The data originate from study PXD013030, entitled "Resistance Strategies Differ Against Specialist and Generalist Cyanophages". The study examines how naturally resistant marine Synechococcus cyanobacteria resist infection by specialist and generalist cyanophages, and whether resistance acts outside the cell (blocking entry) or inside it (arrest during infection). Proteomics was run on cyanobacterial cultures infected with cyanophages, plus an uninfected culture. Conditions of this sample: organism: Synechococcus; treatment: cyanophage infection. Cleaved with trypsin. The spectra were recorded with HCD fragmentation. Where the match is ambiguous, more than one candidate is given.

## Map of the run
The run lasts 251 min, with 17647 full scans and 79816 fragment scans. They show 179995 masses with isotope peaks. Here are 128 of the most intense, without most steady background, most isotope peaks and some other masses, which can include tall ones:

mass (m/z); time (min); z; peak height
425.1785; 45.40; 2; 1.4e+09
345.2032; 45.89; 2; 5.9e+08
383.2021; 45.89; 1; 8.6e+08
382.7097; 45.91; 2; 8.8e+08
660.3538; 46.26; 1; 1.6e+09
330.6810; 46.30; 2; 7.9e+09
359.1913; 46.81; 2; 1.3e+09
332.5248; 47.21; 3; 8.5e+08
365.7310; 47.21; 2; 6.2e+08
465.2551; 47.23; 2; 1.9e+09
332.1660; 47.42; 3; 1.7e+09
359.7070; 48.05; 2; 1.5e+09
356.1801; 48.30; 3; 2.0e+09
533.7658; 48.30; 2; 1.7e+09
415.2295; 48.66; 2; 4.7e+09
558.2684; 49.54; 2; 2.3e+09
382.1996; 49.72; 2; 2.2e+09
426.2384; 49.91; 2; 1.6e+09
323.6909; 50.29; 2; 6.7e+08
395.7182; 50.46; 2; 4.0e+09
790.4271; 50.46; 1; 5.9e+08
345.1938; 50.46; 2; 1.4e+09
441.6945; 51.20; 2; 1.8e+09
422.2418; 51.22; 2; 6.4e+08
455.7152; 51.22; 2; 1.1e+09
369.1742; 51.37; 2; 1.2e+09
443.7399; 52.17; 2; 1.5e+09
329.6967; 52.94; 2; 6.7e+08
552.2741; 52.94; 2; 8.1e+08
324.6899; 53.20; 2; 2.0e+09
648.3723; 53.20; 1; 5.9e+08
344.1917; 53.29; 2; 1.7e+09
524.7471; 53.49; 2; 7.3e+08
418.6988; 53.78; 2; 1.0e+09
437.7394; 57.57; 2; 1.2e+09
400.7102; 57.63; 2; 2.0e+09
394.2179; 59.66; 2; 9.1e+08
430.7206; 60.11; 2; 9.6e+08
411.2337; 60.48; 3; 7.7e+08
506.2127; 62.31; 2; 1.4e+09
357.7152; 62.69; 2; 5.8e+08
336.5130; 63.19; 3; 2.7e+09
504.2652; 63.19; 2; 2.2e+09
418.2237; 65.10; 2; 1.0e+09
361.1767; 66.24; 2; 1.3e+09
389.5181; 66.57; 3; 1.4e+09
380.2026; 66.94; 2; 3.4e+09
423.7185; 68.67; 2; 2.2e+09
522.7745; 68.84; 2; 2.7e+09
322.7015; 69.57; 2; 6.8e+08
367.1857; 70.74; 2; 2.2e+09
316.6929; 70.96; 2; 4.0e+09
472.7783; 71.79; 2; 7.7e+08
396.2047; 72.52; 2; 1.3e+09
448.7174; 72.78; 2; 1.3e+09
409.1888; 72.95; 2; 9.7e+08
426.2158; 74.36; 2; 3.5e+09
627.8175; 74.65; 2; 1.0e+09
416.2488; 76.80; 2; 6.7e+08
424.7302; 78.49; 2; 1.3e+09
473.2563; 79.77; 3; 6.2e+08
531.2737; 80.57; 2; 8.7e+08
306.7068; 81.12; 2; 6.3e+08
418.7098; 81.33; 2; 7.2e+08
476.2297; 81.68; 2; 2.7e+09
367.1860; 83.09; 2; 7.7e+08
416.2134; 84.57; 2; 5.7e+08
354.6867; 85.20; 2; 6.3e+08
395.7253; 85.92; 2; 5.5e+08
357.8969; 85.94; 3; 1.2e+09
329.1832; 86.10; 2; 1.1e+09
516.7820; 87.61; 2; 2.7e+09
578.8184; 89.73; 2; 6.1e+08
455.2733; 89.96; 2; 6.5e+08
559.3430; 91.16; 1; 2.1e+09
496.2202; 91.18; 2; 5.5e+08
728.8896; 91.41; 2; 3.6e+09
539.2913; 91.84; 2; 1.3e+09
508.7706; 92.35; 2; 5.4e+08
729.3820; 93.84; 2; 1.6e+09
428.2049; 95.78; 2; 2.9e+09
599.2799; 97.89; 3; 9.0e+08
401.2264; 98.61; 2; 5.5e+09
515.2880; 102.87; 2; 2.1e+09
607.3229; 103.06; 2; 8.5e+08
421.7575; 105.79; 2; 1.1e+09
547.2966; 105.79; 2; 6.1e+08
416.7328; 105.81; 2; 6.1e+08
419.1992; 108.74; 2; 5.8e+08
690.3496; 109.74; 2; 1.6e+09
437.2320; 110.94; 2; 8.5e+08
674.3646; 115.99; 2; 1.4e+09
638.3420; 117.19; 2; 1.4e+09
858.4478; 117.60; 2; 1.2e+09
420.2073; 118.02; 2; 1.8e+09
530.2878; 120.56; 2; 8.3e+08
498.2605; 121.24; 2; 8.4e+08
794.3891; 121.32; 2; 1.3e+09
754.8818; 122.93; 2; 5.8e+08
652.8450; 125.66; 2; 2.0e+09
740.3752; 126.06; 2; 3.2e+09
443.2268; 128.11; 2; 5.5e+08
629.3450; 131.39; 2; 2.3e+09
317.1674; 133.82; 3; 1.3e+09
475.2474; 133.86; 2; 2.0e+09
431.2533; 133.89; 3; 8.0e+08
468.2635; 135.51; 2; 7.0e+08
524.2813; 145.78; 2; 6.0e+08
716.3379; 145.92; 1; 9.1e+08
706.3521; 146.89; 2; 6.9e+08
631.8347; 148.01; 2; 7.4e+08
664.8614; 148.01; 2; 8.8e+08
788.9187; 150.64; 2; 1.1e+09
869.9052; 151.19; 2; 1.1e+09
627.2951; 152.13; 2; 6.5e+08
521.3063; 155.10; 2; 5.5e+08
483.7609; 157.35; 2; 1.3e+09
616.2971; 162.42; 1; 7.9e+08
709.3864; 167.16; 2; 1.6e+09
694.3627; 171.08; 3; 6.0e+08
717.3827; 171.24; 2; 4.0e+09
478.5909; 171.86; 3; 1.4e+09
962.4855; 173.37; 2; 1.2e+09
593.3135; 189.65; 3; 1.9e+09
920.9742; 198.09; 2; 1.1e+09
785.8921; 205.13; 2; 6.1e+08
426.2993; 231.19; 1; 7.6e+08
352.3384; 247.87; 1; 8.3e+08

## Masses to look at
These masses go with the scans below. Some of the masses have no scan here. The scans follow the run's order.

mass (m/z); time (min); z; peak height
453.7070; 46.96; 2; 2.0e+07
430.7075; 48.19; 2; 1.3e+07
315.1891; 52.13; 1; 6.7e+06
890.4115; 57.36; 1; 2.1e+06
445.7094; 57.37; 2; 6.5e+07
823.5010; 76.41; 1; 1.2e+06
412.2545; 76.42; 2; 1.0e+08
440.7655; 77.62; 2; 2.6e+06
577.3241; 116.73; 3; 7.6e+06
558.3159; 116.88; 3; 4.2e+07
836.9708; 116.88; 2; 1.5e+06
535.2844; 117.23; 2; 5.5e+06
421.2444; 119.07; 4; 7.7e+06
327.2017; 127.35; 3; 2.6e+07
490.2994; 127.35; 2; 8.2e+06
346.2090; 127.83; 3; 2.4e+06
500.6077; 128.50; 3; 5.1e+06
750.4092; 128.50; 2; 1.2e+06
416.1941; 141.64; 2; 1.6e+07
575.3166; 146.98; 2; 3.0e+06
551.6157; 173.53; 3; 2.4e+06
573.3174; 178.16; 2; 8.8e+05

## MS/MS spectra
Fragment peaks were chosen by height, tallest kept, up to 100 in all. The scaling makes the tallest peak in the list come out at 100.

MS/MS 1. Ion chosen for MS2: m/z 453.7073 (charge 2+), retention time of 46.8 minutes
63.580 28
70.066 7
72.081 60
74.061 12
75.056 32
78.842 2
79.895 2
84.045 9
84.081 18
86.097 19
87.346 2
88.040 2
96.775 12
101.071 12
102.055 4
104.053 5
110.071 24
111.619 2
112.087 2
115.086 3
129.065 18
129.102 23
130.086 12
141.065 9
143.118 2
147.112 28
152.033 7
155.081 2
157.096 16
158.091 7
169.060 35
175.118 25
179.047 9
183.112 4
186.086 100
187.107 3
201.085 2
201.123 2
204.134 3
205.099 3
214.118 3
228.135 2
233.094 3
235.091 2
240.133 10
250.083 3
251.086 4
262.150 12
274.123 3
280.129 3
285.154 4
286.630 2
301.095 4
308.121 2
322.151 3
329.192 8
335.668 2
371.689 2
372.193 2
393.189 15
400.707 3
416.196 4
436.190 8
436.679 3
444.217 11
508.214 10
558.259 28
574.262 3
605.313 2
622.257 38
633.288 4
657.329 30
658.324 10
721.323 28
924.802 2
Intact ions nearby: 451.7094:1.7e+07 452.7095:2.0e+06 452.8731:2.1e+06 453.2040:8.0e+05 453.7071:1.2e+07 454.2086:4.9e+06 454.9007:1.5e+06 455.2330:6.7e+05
Ranked matches: {"GQVNDAM[Oxidation]R": "99%"}
Identified fragments: y1 at 175.118, y2 at 322.151, y3 at 393.189, y4 at 508.214, y5 at 622.257, y6 at 721.323, b2 at 186.086, b3 at 285.154, y3-CH4SO at 329.192, y4-CH4SO at 444.217, y5-CH4SO at 558.259, y6-CH4SO at 657.329, b2-NH3 at 169.060, a2 at 158.091, immonium V at 72.081, immonium Q-NH3 at 84.045, immonium D at 88.040, immonium Q at 101.071, immonium M at 104.053, immonium R-NH3 at 112.087

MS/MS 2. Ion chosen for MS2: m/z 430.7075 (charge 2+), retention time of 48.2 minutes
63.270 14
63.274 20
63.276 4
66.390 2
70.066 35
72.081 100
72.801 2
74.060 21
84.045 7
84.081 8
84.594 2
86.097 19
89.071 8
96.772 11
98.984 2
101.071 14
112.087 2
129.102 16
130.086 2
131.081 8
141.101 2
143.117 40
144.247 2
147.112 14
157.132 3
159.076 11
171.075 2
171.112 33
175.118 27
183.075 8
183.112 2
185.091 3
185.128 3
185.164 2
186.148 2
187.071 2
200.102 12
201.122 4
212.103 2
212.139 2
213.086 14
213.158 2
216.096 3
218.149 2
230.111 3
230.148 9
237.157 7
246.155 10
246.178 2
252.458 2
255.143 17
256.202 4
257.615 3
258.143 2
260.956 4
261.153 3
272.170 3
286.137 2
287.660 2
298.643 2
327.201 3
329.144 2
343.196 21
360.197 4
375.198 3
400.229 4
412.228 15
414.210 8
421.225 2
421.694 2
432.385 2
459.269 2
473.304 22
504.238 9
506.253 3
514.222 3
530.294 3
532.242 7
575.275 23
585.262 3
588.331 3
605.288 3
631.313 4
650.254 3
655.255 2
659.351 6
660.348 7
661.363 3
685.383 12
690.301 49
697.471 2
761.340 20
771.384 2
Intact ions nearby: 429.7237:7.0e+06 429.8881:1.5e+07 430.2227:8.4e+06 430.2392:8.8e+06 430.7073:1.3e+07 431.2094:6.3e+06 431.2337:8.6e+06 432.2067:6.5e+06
Ranked matches: {"VADAEEAR": "99%"}
Identified fragments: y1 at 175.118, y2 at 246.155, y3 at 375.198, y4 at 504.238, y5 at 575.275, y6 at 690.301, y7 at 761.340, b2 at 171.112, b3 at 286.137, a2 at 143.117, a3 at 258.143, immonium V at 72.081, immonium E-H2O at 84.045, immonium R-NH3 at 112.087

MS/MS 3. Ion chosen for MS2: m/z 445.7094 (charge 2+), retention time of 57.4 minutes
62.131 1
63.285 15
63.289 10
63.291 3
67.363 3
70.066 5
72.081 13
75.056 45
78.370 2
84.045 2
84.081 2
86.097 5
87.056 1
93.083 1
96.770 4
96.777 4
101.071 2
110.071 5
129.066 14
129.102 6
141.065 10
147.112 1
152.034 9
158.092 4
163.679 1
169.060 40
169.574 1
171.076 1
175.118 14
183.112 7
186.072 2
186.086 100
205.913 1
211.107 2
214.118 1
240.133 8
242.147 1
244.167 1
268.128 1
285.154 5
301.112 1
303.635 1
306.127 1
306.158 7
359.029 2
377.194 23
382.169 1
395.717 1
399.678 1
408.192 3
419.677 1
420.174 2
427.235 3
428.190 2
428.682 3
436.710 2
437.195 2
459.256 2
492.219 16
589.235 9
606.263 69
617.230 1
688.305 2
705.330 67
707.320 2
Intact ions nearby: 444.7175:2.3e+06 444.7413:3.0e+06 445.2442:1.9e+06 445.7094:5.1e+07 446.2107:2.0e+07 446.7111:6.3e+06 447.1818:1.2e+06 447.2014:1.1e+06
Relative to scan 1, the neutral mass is about 16.00 Da lighter. Recurring here: that scan's b2, b3 and y1. Shifted by that mass: that scan's y2 to 306.158, y3 to 377.194, y4 to 492.219, y5 to 606.263, y6 to 705.330.
Ranked matches: {"GQVNDAMR": "99%"}
Identified fragments: y1 at 175.118, y2 at 306.158, y3 at 377.194, y4 at 492.219, y5 at 606.263, y5++ at 303.635, y6 at 705.330, b2 at 186.086, b3 at 285.154, y5-NH3 at 589.235, y6-NH3 at 688.305, y7-H2O++ at 408.192, b2-NH3 at 169.060, b3-NH3 at 268.128, b4-NH3 at 382.169, a2 at 158.092, precursor-NH3++ at 437.195, int VN at 214.118, int NDA at 301.112, immonium V at 72.081, immonium Q-NH3 at 84.045, immonium N at 87.056, immonium Q at 101.071

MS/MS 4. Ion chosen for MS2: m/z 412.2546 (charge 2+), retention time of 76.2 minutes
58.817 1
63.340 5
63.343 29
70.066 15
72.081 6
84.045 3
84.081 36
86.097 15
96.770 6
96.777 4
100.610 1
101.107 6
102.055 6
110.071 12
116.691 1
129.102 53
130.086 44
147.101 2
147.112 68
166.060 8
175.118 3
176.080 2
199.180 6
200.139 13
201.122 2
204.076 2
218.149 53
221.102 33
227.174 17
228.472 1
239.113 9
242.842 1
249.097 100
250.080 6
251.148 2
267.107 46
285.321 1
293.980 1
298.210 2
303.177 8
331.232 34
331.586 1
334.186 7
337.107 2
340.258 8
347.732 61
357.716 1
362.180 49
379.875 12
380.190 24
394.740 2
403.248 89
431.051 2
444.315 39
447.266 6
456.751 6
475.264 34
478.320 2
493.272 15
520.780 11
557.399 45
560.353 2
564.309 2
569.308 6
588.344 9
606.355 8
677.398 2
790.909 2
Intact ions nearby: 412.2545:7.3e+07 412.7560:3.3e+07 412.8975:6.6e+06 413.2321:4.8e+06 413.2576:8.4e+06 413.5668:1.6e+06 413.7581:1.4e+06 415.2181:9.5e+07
Ranked matches: {"EHILLAK": "99%"}
Identified fragments: y1 at 147.112, y2 at 218.149, y3 at 331.232, y4 at 444.315, y5 at 557.399, y6++ at 347.732, b2 at 267.107, b3 at 380.190, b4 at 493.272, b5 at 606.355, b6 at 677.398, y1-H2O at 129.102, y1-NH3 at 130.086, y2-H2O at 200.139, y2-NH3 at 201.122, b2-H2O at 249.097, b3-H2O at 362.180, b4-H2O at 475.264, b5-H2O at 588.344, a1 at 102.055, a2 at 239.113, precursor-H2O++ at 403.248, int IL-CO at 199.180, int IL at 227.174, int HI at 251.148, int LLA at 298.210, int ILL at 340.258, immonium E-H2O at 84.045, immonium K-NH3 at 84.081, immonium L/I at 86.097, immonium K at 101.107, immonium H at 110.071

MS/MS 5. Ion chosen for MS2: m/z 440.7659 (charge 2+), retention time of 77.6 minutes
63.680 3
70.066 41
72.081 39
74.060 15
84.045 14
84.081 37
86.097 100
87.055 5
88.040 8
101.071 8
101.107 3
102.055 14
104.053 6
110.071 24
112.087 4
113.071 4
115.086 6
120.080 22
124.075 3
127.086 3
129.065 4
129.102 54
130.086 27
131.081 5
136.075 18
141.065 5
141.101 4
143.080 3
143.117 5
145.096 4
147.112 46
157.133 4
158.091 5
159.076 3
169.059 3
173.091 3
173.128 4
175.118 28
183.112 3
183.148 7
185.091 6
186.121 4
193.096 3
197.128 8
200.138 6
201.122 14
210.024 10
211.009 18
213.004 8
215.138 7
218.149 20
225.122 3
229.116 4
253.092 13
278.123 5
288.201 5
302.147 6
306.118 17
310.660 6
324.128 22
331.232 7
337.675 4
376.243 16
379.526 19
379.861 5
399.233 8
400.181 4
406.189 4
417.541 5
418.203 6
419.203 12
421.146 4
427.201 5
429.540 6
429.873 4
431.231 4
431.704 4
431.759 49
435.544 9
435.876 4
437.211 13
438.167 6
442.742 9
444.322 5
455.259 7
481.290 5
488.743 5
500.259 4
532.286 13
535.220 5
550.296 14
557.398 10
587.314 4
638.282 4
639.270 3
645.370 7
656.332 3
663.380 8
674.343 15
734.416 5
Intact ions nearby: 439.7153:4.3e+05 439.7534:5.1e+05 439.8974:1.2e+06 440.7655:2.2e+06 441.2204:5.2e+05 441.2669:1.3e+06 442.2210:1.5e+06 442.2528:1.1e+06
Relative to scan 4, this peptide measures about 57.02 Da heavier. The peaks in common include scan 4's y1, y2, y3 and y5. Shifted by that mass: scan 4's b2 to 324.128, b3 to 437.211, b4 to 550.296, b5 to 663.380, b6 to 734.416.
Ranked matches: {"EH[Carbamidomethyl]ILLAK": "55%"}
Identified fragments: y1 at 147.112, y2 at 218.149, y3 at 331.232, y5 at 557.398, y6++ at 376.243, b2 at 324.128, b3 at 437.211, b4 at 550.296, b5 at 663.380, b6 at 734.416, y1-H2O at 129.102, y1-NH3 at 130.086, y2-H2O at 200.138, y2-NH3 at 201.122, b2-H2O at 306.118, b3-H2O at 419.203, b4-H2O at 532.286, b5-H2O at 645.370, a1 at 102.055, precursor-H2O++ at 431.759, immonium E-H2O at 84.045, immonium K-NH3 at 84.081, immonium L/I at 86.097, immonium K at 101.107, immonium H at 110.071

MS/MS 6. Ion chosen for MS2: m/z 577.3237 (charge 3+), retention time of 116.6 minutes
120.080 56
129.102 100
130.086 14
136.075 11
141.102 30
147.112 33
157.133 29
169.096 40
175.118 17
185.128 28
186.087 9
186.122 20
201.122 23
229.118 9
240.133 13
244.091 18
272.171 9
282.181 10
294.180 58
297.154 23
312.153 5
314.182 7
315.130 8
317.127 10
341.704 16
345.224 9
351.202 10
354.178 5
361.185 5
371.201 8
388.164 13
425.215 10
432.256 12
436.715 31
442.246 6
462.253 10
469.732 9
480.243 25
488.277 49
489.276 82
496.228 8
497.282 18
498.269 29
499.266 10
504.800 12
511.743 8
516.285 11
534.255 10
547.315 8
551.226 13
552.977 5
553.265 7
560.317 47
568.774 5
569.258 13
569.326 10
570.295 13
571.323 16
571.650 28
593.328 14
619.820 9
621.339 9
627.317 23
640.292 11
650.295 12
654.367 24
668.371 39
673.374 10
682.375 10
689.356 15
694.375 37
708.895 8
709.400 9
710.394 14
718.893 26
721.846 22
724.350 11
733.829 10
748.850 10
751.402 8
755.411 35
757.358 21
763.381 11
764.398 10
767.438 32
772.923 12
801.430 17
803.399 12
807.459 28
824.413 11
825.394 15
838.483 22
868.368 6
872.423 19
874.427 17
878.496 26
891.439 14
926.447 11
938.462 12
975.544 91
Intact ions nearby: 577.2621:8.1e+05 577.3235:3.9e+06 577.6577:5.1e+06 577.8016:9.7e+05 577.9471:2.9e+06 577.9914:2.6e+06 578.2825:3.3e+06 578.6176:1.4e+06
Ranked matches: {"KGQAGQK[Carbamidomethyl]PALTIGEFK": "70%"}
Identified fragments: y1 at 147.112, y2 at 294.180, y4 at 480.243, y5 at 593.328, y6 at 694.375, y7 at 807.459, y8 at 878.496, y9 at 975.544, y9++ at 488.277, y12++ at 673.374, y13++ at 708.895, y14++ at 772.923, y15++ at 801.430, b2 at 186.122, b3 at 314.182, b5 at 442.246, b6 at 570.295, b7 at 755.411, b9++ at 462.253, b11++ at 569.326, b13++ at 654.367, b14++ at 718.893, y1-H2O at 129.102, y1-NH3 at 130.086, y14-NH3++ at 764.398, b2-NH3 at 169.096, b3-NH3 at 297.154, b5-NH3 at 425.215, b6-NH3 at 553.265, b11-H2O++ at 560.317, precursor-H2O+++ at 571.323, precursor-NH3+++ at 571.650, int AL-CO at 157.133, int AL at 185.128, int GQ at 186.087, int PAL at 282.181, int GQK[Carbamidomethyl] at 371.201, immonium F at 120.080, y13++ isotope at 709.400

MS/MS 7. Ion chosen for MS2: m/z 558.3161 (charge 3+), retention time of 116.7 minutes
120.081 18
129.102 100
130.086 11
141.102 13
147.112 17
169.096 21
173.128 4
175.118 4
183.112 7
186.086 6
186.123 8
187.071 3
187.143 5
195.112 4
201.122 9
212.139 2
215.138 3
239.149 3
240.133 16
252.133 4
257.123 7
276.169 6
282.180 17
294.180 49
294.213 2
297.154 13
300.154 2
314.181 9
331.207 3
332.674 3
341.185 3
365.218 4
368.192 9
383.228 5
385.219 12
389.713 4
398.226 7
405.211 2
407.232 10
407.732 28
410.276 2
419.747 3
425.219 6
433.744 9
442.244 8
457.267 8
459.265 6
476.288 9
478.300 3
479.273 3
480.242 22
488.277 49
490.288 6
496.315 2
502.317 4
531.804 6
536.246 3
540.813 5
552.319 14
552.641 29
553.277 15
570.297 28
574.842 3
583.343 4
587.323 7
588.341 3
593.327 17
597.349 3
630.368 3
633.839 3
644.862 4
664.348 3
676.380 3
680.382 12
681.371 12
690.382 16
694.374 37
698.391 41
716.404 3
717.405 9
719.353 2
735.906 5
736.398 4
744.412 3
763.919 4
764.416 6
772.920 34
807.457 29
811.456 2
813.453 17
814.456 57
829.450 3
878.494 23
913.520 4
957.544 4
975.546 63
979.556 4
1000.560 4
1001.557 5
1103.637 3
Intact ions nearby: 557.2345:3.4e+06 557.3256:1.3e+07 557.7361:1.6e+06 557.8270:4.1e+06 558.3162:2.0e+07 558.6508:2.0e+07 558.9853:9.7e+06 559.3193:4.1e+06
Ranked matches: {"KGQAGQKPALTIGEFK": "99%"}
Identified fragments: y1 at 147.112, y2 at 294.180, y4 at 480.242, y5 at 593.327, y6 at 694.374, y7 at 807.457, y8 at 878.494, y9 at 975.546, y9++ at 488.277, y10 at 1103.637, y10++ at 552.319, y12++ at 644.862, y13++ at 680.382, y14++ at 744.412, y15++ at 772.920, b2 at 186.123, b3 at 314.181, b4 at 385.219, b6 at 570.297, b7 at 698.391, b8++ at 398.226, b9++ at 433.744, b10 at 979.556, b10++ at 490.288, b11++ at 540.813, b12++ at 597.349, b14++ at 690.382, b15++ at 763.919, y1-H2O at 129.102, y1-NH3 at 130.086, y2-H2O at 276.169, y3-H2O at 405.211, y9-H2O at 957.544, y9-H2O++ at 479.273, b2-NH3 at 169.096, b3-NH3 at 297.154, b4-NH3 at 368.192, b7-NH3 at 681.371, b7-NH3++ at 341.185, b8-NH3++ at 389.713, b11-H2O++ at 531.804, b12-H2O++ at 588.341, precursor-NH3+++ at 552.641, int GQ at 186.086, int GE at 187.071, int LT-CO at 187.143, int LT at 215.138, int GQA at 257.123, int PAL at 282.180, int IGE at 300.154, int PALT at 383.228, int KPAL at 410.276, immonium F at 120.081, b15++ isotope at 764.416

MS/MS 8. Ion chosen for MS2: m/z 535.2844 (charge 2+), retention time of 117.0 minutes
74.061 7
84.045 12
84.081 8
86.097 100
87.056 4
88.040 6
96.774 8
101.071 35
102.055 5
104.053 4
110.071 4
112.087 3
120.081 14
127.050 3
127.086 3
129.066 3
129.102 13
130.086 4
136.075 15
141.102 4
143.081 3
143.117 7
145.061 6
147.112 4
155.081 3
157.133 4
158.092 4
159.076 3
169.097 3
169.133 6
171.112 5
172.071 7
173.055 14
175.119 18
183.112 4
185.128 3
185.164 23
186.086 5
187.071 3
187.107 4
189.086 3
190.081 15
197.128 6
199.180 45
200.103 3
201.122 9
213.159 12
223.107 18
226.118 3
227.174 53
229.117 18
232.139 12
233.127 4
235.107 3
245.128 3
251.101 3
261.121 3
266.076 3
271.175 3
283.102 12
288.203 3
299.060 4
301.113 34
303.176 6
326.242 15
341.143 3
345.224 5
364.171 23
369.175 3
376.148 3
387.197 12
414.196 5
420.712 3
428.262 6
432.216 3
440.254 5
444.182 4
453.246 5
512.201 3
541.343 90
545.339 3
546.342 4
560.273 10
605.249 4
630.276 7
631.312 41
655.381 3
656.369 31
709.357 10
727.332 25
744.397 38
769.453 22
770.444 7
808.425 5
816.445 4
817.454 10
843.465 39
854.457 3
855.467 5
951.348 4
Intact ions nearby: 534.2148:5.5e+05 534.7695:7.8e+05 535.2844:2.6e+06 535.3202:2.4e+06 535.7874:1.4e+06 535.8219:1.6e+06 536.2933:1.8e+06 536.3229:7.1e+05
Ranked matches: {"DGQLDPVIGR": "99%"}
Identified fragments: y1 at 175.119, y2 at 232.139, y3 at 345.224, y5 at 541.343, y5++ at 271.175, y6 at 656.369, y7 at 769.453, b2 at 173.055, b3 at 301.113, b4 at 414.196, y1-NH3 at 158.092, y8-H2O++ at 440.254, b3-H2O at 283.102, b5-NH3 at 512.201, a1 at 88.040, a2 at 145.061, immonium Q-NH3 at 84.045, immonium L/I at 86.097, immonium Q at 101.071, immonium R-NH3 at 112.087
Probable co-eluting peptide: LLVIAQEQR [z=2] - b2 at 227.174, y2 at 303.176, b3 at 326.242, y3 at 432.216, y4 at 560.273, y5 at 631.312, y6 at 744.397, y7 at 843.465

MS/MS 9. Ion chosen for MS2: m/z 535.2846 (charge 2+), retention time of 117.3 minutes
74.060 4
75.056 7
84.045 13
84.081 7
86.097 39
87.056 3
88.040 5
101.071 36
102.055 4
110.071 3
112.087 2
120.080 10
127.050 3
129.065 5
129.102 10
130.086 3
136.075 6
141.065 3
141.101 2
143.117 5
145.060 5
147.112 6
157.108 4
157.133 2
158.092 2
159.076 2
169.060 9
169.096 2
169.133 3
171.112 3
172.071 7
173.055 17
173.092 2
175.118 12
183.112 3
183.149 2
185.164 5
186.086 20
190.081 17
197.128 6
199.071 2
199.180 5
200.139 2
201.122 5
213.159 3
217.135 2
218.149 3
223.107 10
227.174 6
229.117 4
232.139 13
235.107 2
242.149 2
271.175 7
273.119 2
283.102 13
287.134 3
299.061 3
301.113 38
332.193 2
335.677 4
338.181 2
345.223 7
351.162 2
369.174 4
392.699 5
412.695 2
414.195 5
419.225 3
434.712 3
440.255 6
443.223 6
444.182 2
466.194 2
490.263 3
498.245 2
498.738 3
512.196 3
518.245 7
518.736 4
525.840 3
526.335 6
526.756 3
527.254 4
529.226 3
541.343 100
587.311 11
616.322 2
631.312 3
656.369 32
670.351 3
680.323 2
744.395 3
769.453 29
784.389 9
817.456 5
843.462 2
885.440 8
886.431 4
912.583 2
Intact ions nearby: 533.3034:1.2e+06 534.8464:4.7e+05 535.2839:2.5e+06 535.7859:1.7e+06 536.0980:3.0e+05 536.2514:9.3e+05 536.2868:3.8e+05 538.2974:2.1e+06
The same precursor as scan 8 and at about the same time. Recurring here: that scan's b4, y1, y2, y3, y5, y5++, y6 and y7.
Ranked matches: {"DGQLDPVIGR": "99%"}
Identified fragments: y1 at 175.118, y2 at 232.139, y3 at 345.223, y5 at 541.343, y5++ at 271.175, y6 at 656.369, y7 at 769.453, b2 at 173.055, b3 at 301.113, b4 at 414.195, b5 at 529.226, y1-H2O at 157.108, y1-NH3 at 158.092, y8-H2O++ at 440.255, b3-H2O at 283.102, b5-NH3 at 512.196, a1 at 88.040, a2 at 145.060, a3 at 273.119, int IG-CO at 143.117, int PV-CO at 169.133, int IG at 171.112, int VI-CO at 185.164, int GQ at 186.086, int PV at 197.128, int LD-CO at 201.122, int VI at 213.159, int LD at 229.117, int QL at 242.149, immonium Q-NH3 at 84.045, immonium L/I at 86.097, immonium Q at 101.071, immonium R-NH3 at 112.087

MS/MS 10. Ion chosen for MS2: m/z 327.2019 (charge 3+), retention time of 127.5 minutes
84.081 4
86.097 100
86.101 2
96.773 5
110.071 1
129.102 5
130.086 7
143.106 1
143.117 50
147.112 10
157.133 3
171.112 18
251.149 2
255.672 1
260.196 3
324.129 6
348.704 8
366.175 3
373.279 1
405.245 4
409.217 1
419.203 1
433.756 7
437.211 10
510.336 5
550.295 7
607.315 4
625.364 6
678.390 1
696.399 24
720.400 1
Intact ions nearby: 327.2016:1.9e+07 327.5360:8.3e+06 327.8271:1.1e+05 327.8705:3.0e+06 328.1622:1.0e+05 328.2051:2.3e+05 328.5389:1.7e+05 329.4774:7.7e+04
Ranked matches: {"LGLADHLIK": "99%"}
Identified fragments: y1 at 147.112, y2 at 260.196, y3 at 373.279, y4 at 510.336, y4++ at 255.672, y5 at 625.364, y6 at 696.399, y6++ at 348.704, y7++ at 405.245, y8++ at 433.756, b2 at 171.112, b6 at 607.315, b7 at 720.400, y1-H2O at 129.102, y1-NH3 at 130.086, y6-H2O at 678.390, a2 at 143.117, int HL at 251.149, int ADH at 324.129, int DHL at 366.175, int LADH at 437.211, immonium K-NH3 at 84.081, immonium L/I at 86.097, immonium H at 110.071

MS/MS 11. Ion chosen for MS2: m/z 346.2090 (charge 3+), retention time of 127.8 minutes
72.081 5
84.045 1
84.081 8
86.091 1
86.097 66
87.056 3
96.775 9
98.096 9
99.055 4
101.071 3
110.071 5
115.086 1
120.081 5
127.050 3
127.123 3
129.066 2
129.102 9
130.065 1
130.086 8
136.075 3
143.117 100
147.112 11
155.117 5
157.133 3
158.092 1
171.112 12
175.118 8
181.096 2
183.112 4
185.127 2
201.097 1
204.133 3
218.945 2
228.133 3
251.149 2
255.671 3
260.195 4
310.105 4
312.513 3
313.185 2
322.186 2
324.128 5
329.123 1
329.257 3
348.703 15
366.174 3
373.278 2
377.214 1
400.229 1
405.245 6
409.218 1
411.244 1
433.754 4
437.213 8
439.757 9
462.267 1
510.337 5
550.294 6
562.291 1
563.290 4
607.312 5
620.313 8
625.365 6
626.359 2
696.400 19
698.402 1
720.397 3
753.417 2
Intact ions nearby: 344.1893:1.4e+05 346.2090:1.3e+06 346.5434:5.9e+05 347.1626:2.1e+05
Ranked matches: no peptide assigned

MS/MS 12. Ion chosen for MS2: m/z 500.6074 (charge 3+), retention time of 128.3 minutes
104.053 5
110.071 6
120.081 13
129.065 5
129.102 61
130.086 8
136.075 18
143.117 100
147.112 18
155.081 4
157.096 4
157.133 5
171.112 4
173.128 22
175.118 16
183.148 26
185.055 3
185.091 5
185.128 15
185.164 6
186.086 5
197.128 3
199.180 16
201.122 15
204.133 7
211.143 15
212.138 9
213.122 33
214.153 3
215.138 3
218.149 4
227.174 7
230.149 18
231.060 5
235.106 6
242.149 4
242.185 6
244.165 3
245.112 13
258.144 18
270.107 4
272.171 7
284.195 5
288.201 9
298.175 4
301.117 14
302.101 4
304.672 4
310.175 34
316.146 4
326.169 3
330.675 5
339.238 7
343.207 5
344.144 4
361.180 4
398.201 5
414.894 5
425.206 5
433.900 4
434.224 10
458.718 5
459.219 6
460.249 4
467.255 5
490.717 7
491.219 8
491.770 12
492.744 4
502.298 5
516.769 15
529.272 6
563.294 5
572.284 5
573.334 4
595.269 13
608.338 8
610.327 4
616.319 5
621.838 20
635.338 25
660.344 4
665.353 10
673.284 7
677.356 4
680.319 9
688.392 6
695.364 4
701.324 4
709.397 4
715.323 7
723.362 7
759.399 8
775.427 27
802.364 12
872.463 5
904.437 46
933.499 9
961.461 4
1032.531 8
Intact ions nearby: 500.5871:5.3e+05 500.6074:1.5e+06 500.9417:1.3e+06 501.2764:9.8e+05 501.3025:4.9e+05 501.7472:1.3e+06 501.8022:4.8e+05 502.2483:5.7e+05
Ranked matches: {"[Carbamidomethyl]-LSPIKPGDPIDYK": "85%"}
Identified fragments: y1 at 147.112, y2 at 310.175, y3 at 425.206, y5 at 635.338, y8 at 904.437, y9 at 1032.531, y9++ at 516.769, y11++ at 621.838, y11+++ at 414.894, y12++ at 665.353, b1 at 171.112, b2 at 258.144, b12++ at 677.356, y1-H2O at 129.102, y1-NH3 at 130.086, a1 at 143.117, a2 at 230.149, int PGD at 270.107, int SPI at 298.175, int DPI at 326.169, int PIK at 339.238, int KPGD at 398.201, int PGDPID at 595.269, int PIKPGD at 608.338, immonium Y at 136.075

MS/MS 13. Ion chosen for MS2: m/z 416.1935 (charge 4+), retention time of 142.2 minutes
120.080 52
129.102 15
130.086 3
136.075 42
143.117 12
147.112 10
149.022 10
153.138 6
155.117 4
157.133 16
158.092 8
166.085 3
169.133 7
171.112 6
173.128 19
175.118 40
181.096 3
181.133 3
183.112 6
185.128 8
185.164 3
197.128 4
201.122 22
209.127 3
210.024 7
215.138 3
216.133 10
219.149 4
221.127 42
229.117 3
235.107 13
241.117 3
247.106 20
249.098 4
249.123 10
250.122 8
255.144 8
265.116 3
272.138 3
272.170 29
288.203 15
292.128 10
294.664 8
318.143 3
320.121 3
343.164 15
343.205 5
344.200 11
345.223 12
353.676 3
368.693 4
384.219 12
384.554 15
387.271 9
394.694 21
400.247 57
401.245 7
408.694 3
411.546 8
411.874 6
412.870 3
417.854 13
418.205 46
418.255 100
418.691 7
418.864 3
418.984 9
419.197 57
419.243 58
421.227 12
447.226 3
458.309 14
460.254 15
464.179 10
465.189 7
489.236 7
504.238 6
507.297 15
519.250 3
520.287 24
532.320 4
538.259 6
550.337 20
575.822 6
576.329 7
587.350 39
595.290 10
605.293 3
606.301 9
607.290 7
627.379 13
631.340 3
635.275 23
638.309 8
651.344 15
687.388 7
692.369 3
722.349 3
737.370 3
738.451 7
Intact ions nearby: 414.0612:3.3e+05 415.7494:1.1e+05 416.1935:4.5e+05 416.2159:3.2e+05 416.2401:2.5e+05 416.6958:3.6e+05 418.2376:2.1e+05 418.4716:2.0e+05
Ranked matches: not identified

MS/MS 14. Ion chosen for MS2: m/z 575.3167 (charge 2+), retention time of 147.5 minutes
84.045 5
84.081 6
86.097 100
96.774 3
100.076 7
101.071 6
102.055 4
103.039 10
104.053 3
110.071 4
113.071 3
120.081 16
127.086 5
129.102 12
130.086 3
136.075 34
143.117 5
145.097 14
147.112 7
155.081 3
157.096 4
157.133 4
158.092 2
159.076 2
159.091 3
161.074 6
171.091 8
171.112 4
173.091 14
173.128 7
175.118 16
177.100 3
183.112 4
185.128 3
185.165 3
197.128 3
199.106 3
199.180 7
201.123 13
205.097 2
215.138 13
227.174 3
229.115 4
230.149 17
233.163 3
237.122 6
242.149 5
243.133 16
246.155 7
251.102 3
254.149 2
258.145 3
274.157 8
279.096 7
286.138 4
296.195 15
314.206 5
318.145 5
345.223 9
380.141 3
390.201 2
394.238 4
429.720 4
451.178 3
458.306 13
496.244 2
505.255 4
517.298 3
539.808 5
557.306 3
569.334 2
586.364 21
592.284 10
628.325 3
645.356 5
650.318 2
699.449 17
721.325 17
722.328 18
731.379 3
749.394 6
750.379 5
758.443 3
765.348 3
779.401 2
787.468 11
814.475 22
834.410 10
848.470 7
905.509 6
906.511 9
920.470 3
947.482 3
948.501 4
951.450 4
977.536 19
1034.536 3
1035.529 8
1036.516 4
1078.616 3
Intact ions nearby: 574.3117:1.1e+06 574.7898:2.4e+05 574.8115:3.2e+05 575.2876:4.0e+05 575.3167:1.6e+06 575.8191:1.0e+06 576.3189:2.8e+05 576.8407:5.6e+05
Ranked matches: {"ATYDLQLVAR": "99%"}
Identified fragments: y1 at 175.118, y2 at 246.155, y3 at 345.223, y4 at 458.306, y5 at 586.364, y6 at 699.449, y7 at 814.475, y8 at 977.536, b2 at 173.091, b4 at 451.178, y1-NH3 at 158.092, y5-NH3 at 569.334, b2-H2O at 155.081, b3-H2O at 318.145, a2 at 145.097, int TYD at 380.141, immonium Q-NH3 at 84.045, immonium L/I at 86.097, immonium Q at 101.071, immonium Y at 136.075
Probable co-eluting peptide: LSLIESGC[Carbamidomethyl]LR [z=2] - b2 at 201.123, b3 at 314.206, y4 at 505.255, y5 at 592.284, y6 at 721.325, y7 at 834.410

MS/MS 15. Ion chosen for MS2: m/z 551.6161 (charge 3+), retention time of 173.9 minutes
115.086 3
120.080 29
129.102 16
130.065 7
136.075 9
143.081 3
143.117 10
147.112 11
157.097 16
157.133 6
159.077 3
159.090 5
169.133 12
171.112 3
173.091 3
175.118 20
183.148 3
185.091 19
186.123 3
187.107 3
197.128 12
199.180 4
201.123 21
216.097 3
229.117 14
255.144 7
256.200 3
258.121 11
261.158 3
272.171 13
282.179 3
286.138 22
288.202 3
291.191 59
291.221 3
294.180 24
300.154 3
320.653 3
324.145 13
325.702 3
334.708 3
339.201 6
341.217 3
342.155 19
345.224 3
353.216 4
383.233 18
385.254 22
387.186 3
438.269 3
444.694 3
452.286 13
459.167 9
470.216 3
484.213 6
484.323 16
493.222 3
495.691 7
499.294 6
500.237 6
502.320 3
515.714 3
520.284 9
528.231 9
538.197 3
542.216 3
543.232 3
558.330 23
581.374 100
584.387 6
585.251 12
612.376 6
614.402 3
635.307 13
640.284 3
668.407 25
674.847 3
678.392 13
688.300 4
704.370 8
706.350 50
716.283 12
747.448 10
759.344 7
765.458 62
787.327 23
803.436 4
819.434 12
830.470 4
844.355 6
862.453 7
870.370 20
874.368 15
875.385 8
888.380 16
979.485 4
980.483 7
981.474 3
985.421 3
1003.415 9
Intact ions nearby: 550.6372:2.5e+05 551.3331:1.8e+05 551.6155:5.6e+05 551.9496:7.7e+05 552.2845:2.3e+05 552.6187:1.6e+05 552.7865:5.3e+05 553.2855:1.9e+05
Ranked matches: {"GFHWGMATPSPVLPR": "99%"}
Identified fragments: y1 at 175.118, y2 at 272.171, y3 at 385.254, y4 at 484.323, y5 at 581.374, y5++ at 291.191, y6 at 668.407, y6++ at 334.708, y7 at 765.458, y7++ at 383.233, b3 at 342.155, b4 at 528.231, b5 at 585.251, b7 at 787.327, b8 at 888.380, b8++ at 444.694, b9 at 985.421, b9++ at 493.222, y2-NH3 at 255.144, y6-H2O++ at 325.702, y7-H2O at 747.448, b3-H2O at 324.145, b8-H2O at 870.370, b9-H2O++ at 484.213, a4 at 500.237, int PS-CO at 157.097, int PV-CO at 169.133, int AT at 173.091, int PS at 185.091, int PV at 197.128, int TPS at 286.138, immonium F at 120.080, immonium W at 159.090

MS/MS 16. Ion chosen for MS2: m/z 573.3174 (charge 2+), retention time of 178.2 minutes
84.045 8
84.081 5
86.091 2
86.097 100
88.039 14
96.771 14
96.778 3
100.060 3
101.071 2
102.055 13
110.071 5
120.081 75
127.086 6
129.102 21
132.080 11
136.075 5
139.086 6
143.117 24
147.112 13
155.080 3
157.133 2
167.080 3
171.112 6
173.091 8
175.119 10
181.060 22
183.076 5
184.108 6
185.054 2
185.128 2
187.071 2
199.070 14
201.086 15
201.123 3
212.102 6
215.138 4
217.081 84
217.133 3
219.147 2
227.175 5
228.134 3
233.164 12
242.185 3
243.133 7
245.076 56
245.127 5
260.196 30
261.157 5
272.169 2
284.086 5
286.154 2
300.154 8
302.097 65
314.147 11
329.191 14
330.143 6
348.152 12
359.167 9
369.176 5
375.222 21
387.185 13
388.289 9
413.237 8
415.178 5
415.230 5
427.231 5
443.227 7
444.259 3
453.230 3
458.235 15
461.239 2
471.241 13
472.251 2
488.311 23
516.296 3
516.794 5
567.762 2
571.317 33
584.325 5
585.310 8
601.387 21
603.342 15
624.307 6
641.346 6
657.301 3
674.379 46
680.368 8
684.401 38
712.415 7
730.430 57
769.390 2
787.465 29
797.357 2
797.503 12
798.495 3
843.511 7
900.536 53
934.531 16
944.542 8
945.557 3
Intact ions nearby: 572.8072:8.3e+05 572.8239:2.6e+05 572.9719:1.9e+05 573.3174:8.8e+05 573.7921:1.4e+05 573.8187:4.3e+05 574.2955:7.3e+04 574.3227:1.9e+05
Ranked matches: {"[Carbamidomethyl]-GPFIADSLLR": "70%"}
Identified fragments: y1 at 175.119, y4 at 488.311, y5 at 603.342, y6 at 674.379, y7 at 787.465, y8 at 934.531, y9++ at 516.296, b2 at 212.102, b3 at 359.167, b4 at 472.251, a2 at 184.108, a4 at 444.259, int IAD at 300.154, int IADS at 387.185, immonium L/I at 86.097, immonium D at 88.039, immonium F at 120.081

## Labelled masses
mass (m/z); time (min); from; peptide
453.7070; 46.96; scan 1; GQVNDAM[Oxidation]R
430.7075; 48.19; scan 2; VADAEEAR
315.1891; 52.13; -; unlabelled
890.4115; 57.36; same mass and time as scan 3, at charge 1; GQVNDAMR
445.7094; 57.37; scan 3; GQVNDAMR
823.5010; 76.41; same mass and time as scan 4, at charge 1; EHILLAK
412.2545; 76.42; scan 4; EHILLAK
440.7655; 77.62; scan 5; EH[Carbamidomethyl]ILLAK (uncertain)
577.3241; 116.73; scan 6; KGQAGQK[Carbamidomethyl]PALTIGEFK (uncertain)
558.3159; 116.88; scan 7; KGQAGQKPALTIGEFK
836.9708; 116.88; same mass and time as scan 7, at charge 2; KGQAGQKPALTIGEFK
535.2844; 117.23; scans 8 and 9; DGQLDPVIGR
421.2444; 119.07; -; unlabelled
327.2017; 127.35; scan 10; LGLADHLIK
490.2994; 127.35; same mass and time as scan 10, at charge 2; LGLADHLIK
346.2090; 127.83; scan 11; unlabelled
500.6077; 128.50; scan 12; [Carbamidomethyl]-LSPIKPGDPIDYK
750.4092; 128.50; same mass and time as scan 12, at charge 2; [Carbamidomethyl]-LSPIKPGDPIDYK
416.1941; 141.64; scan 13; unlabelled
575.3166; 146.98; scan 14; ATYDLQLVAR
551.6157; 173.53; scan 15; GFHWGMATPSPVLPR
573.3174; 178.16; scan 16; [Carbamidomethyl]-GPFIADSLLR (uncertain)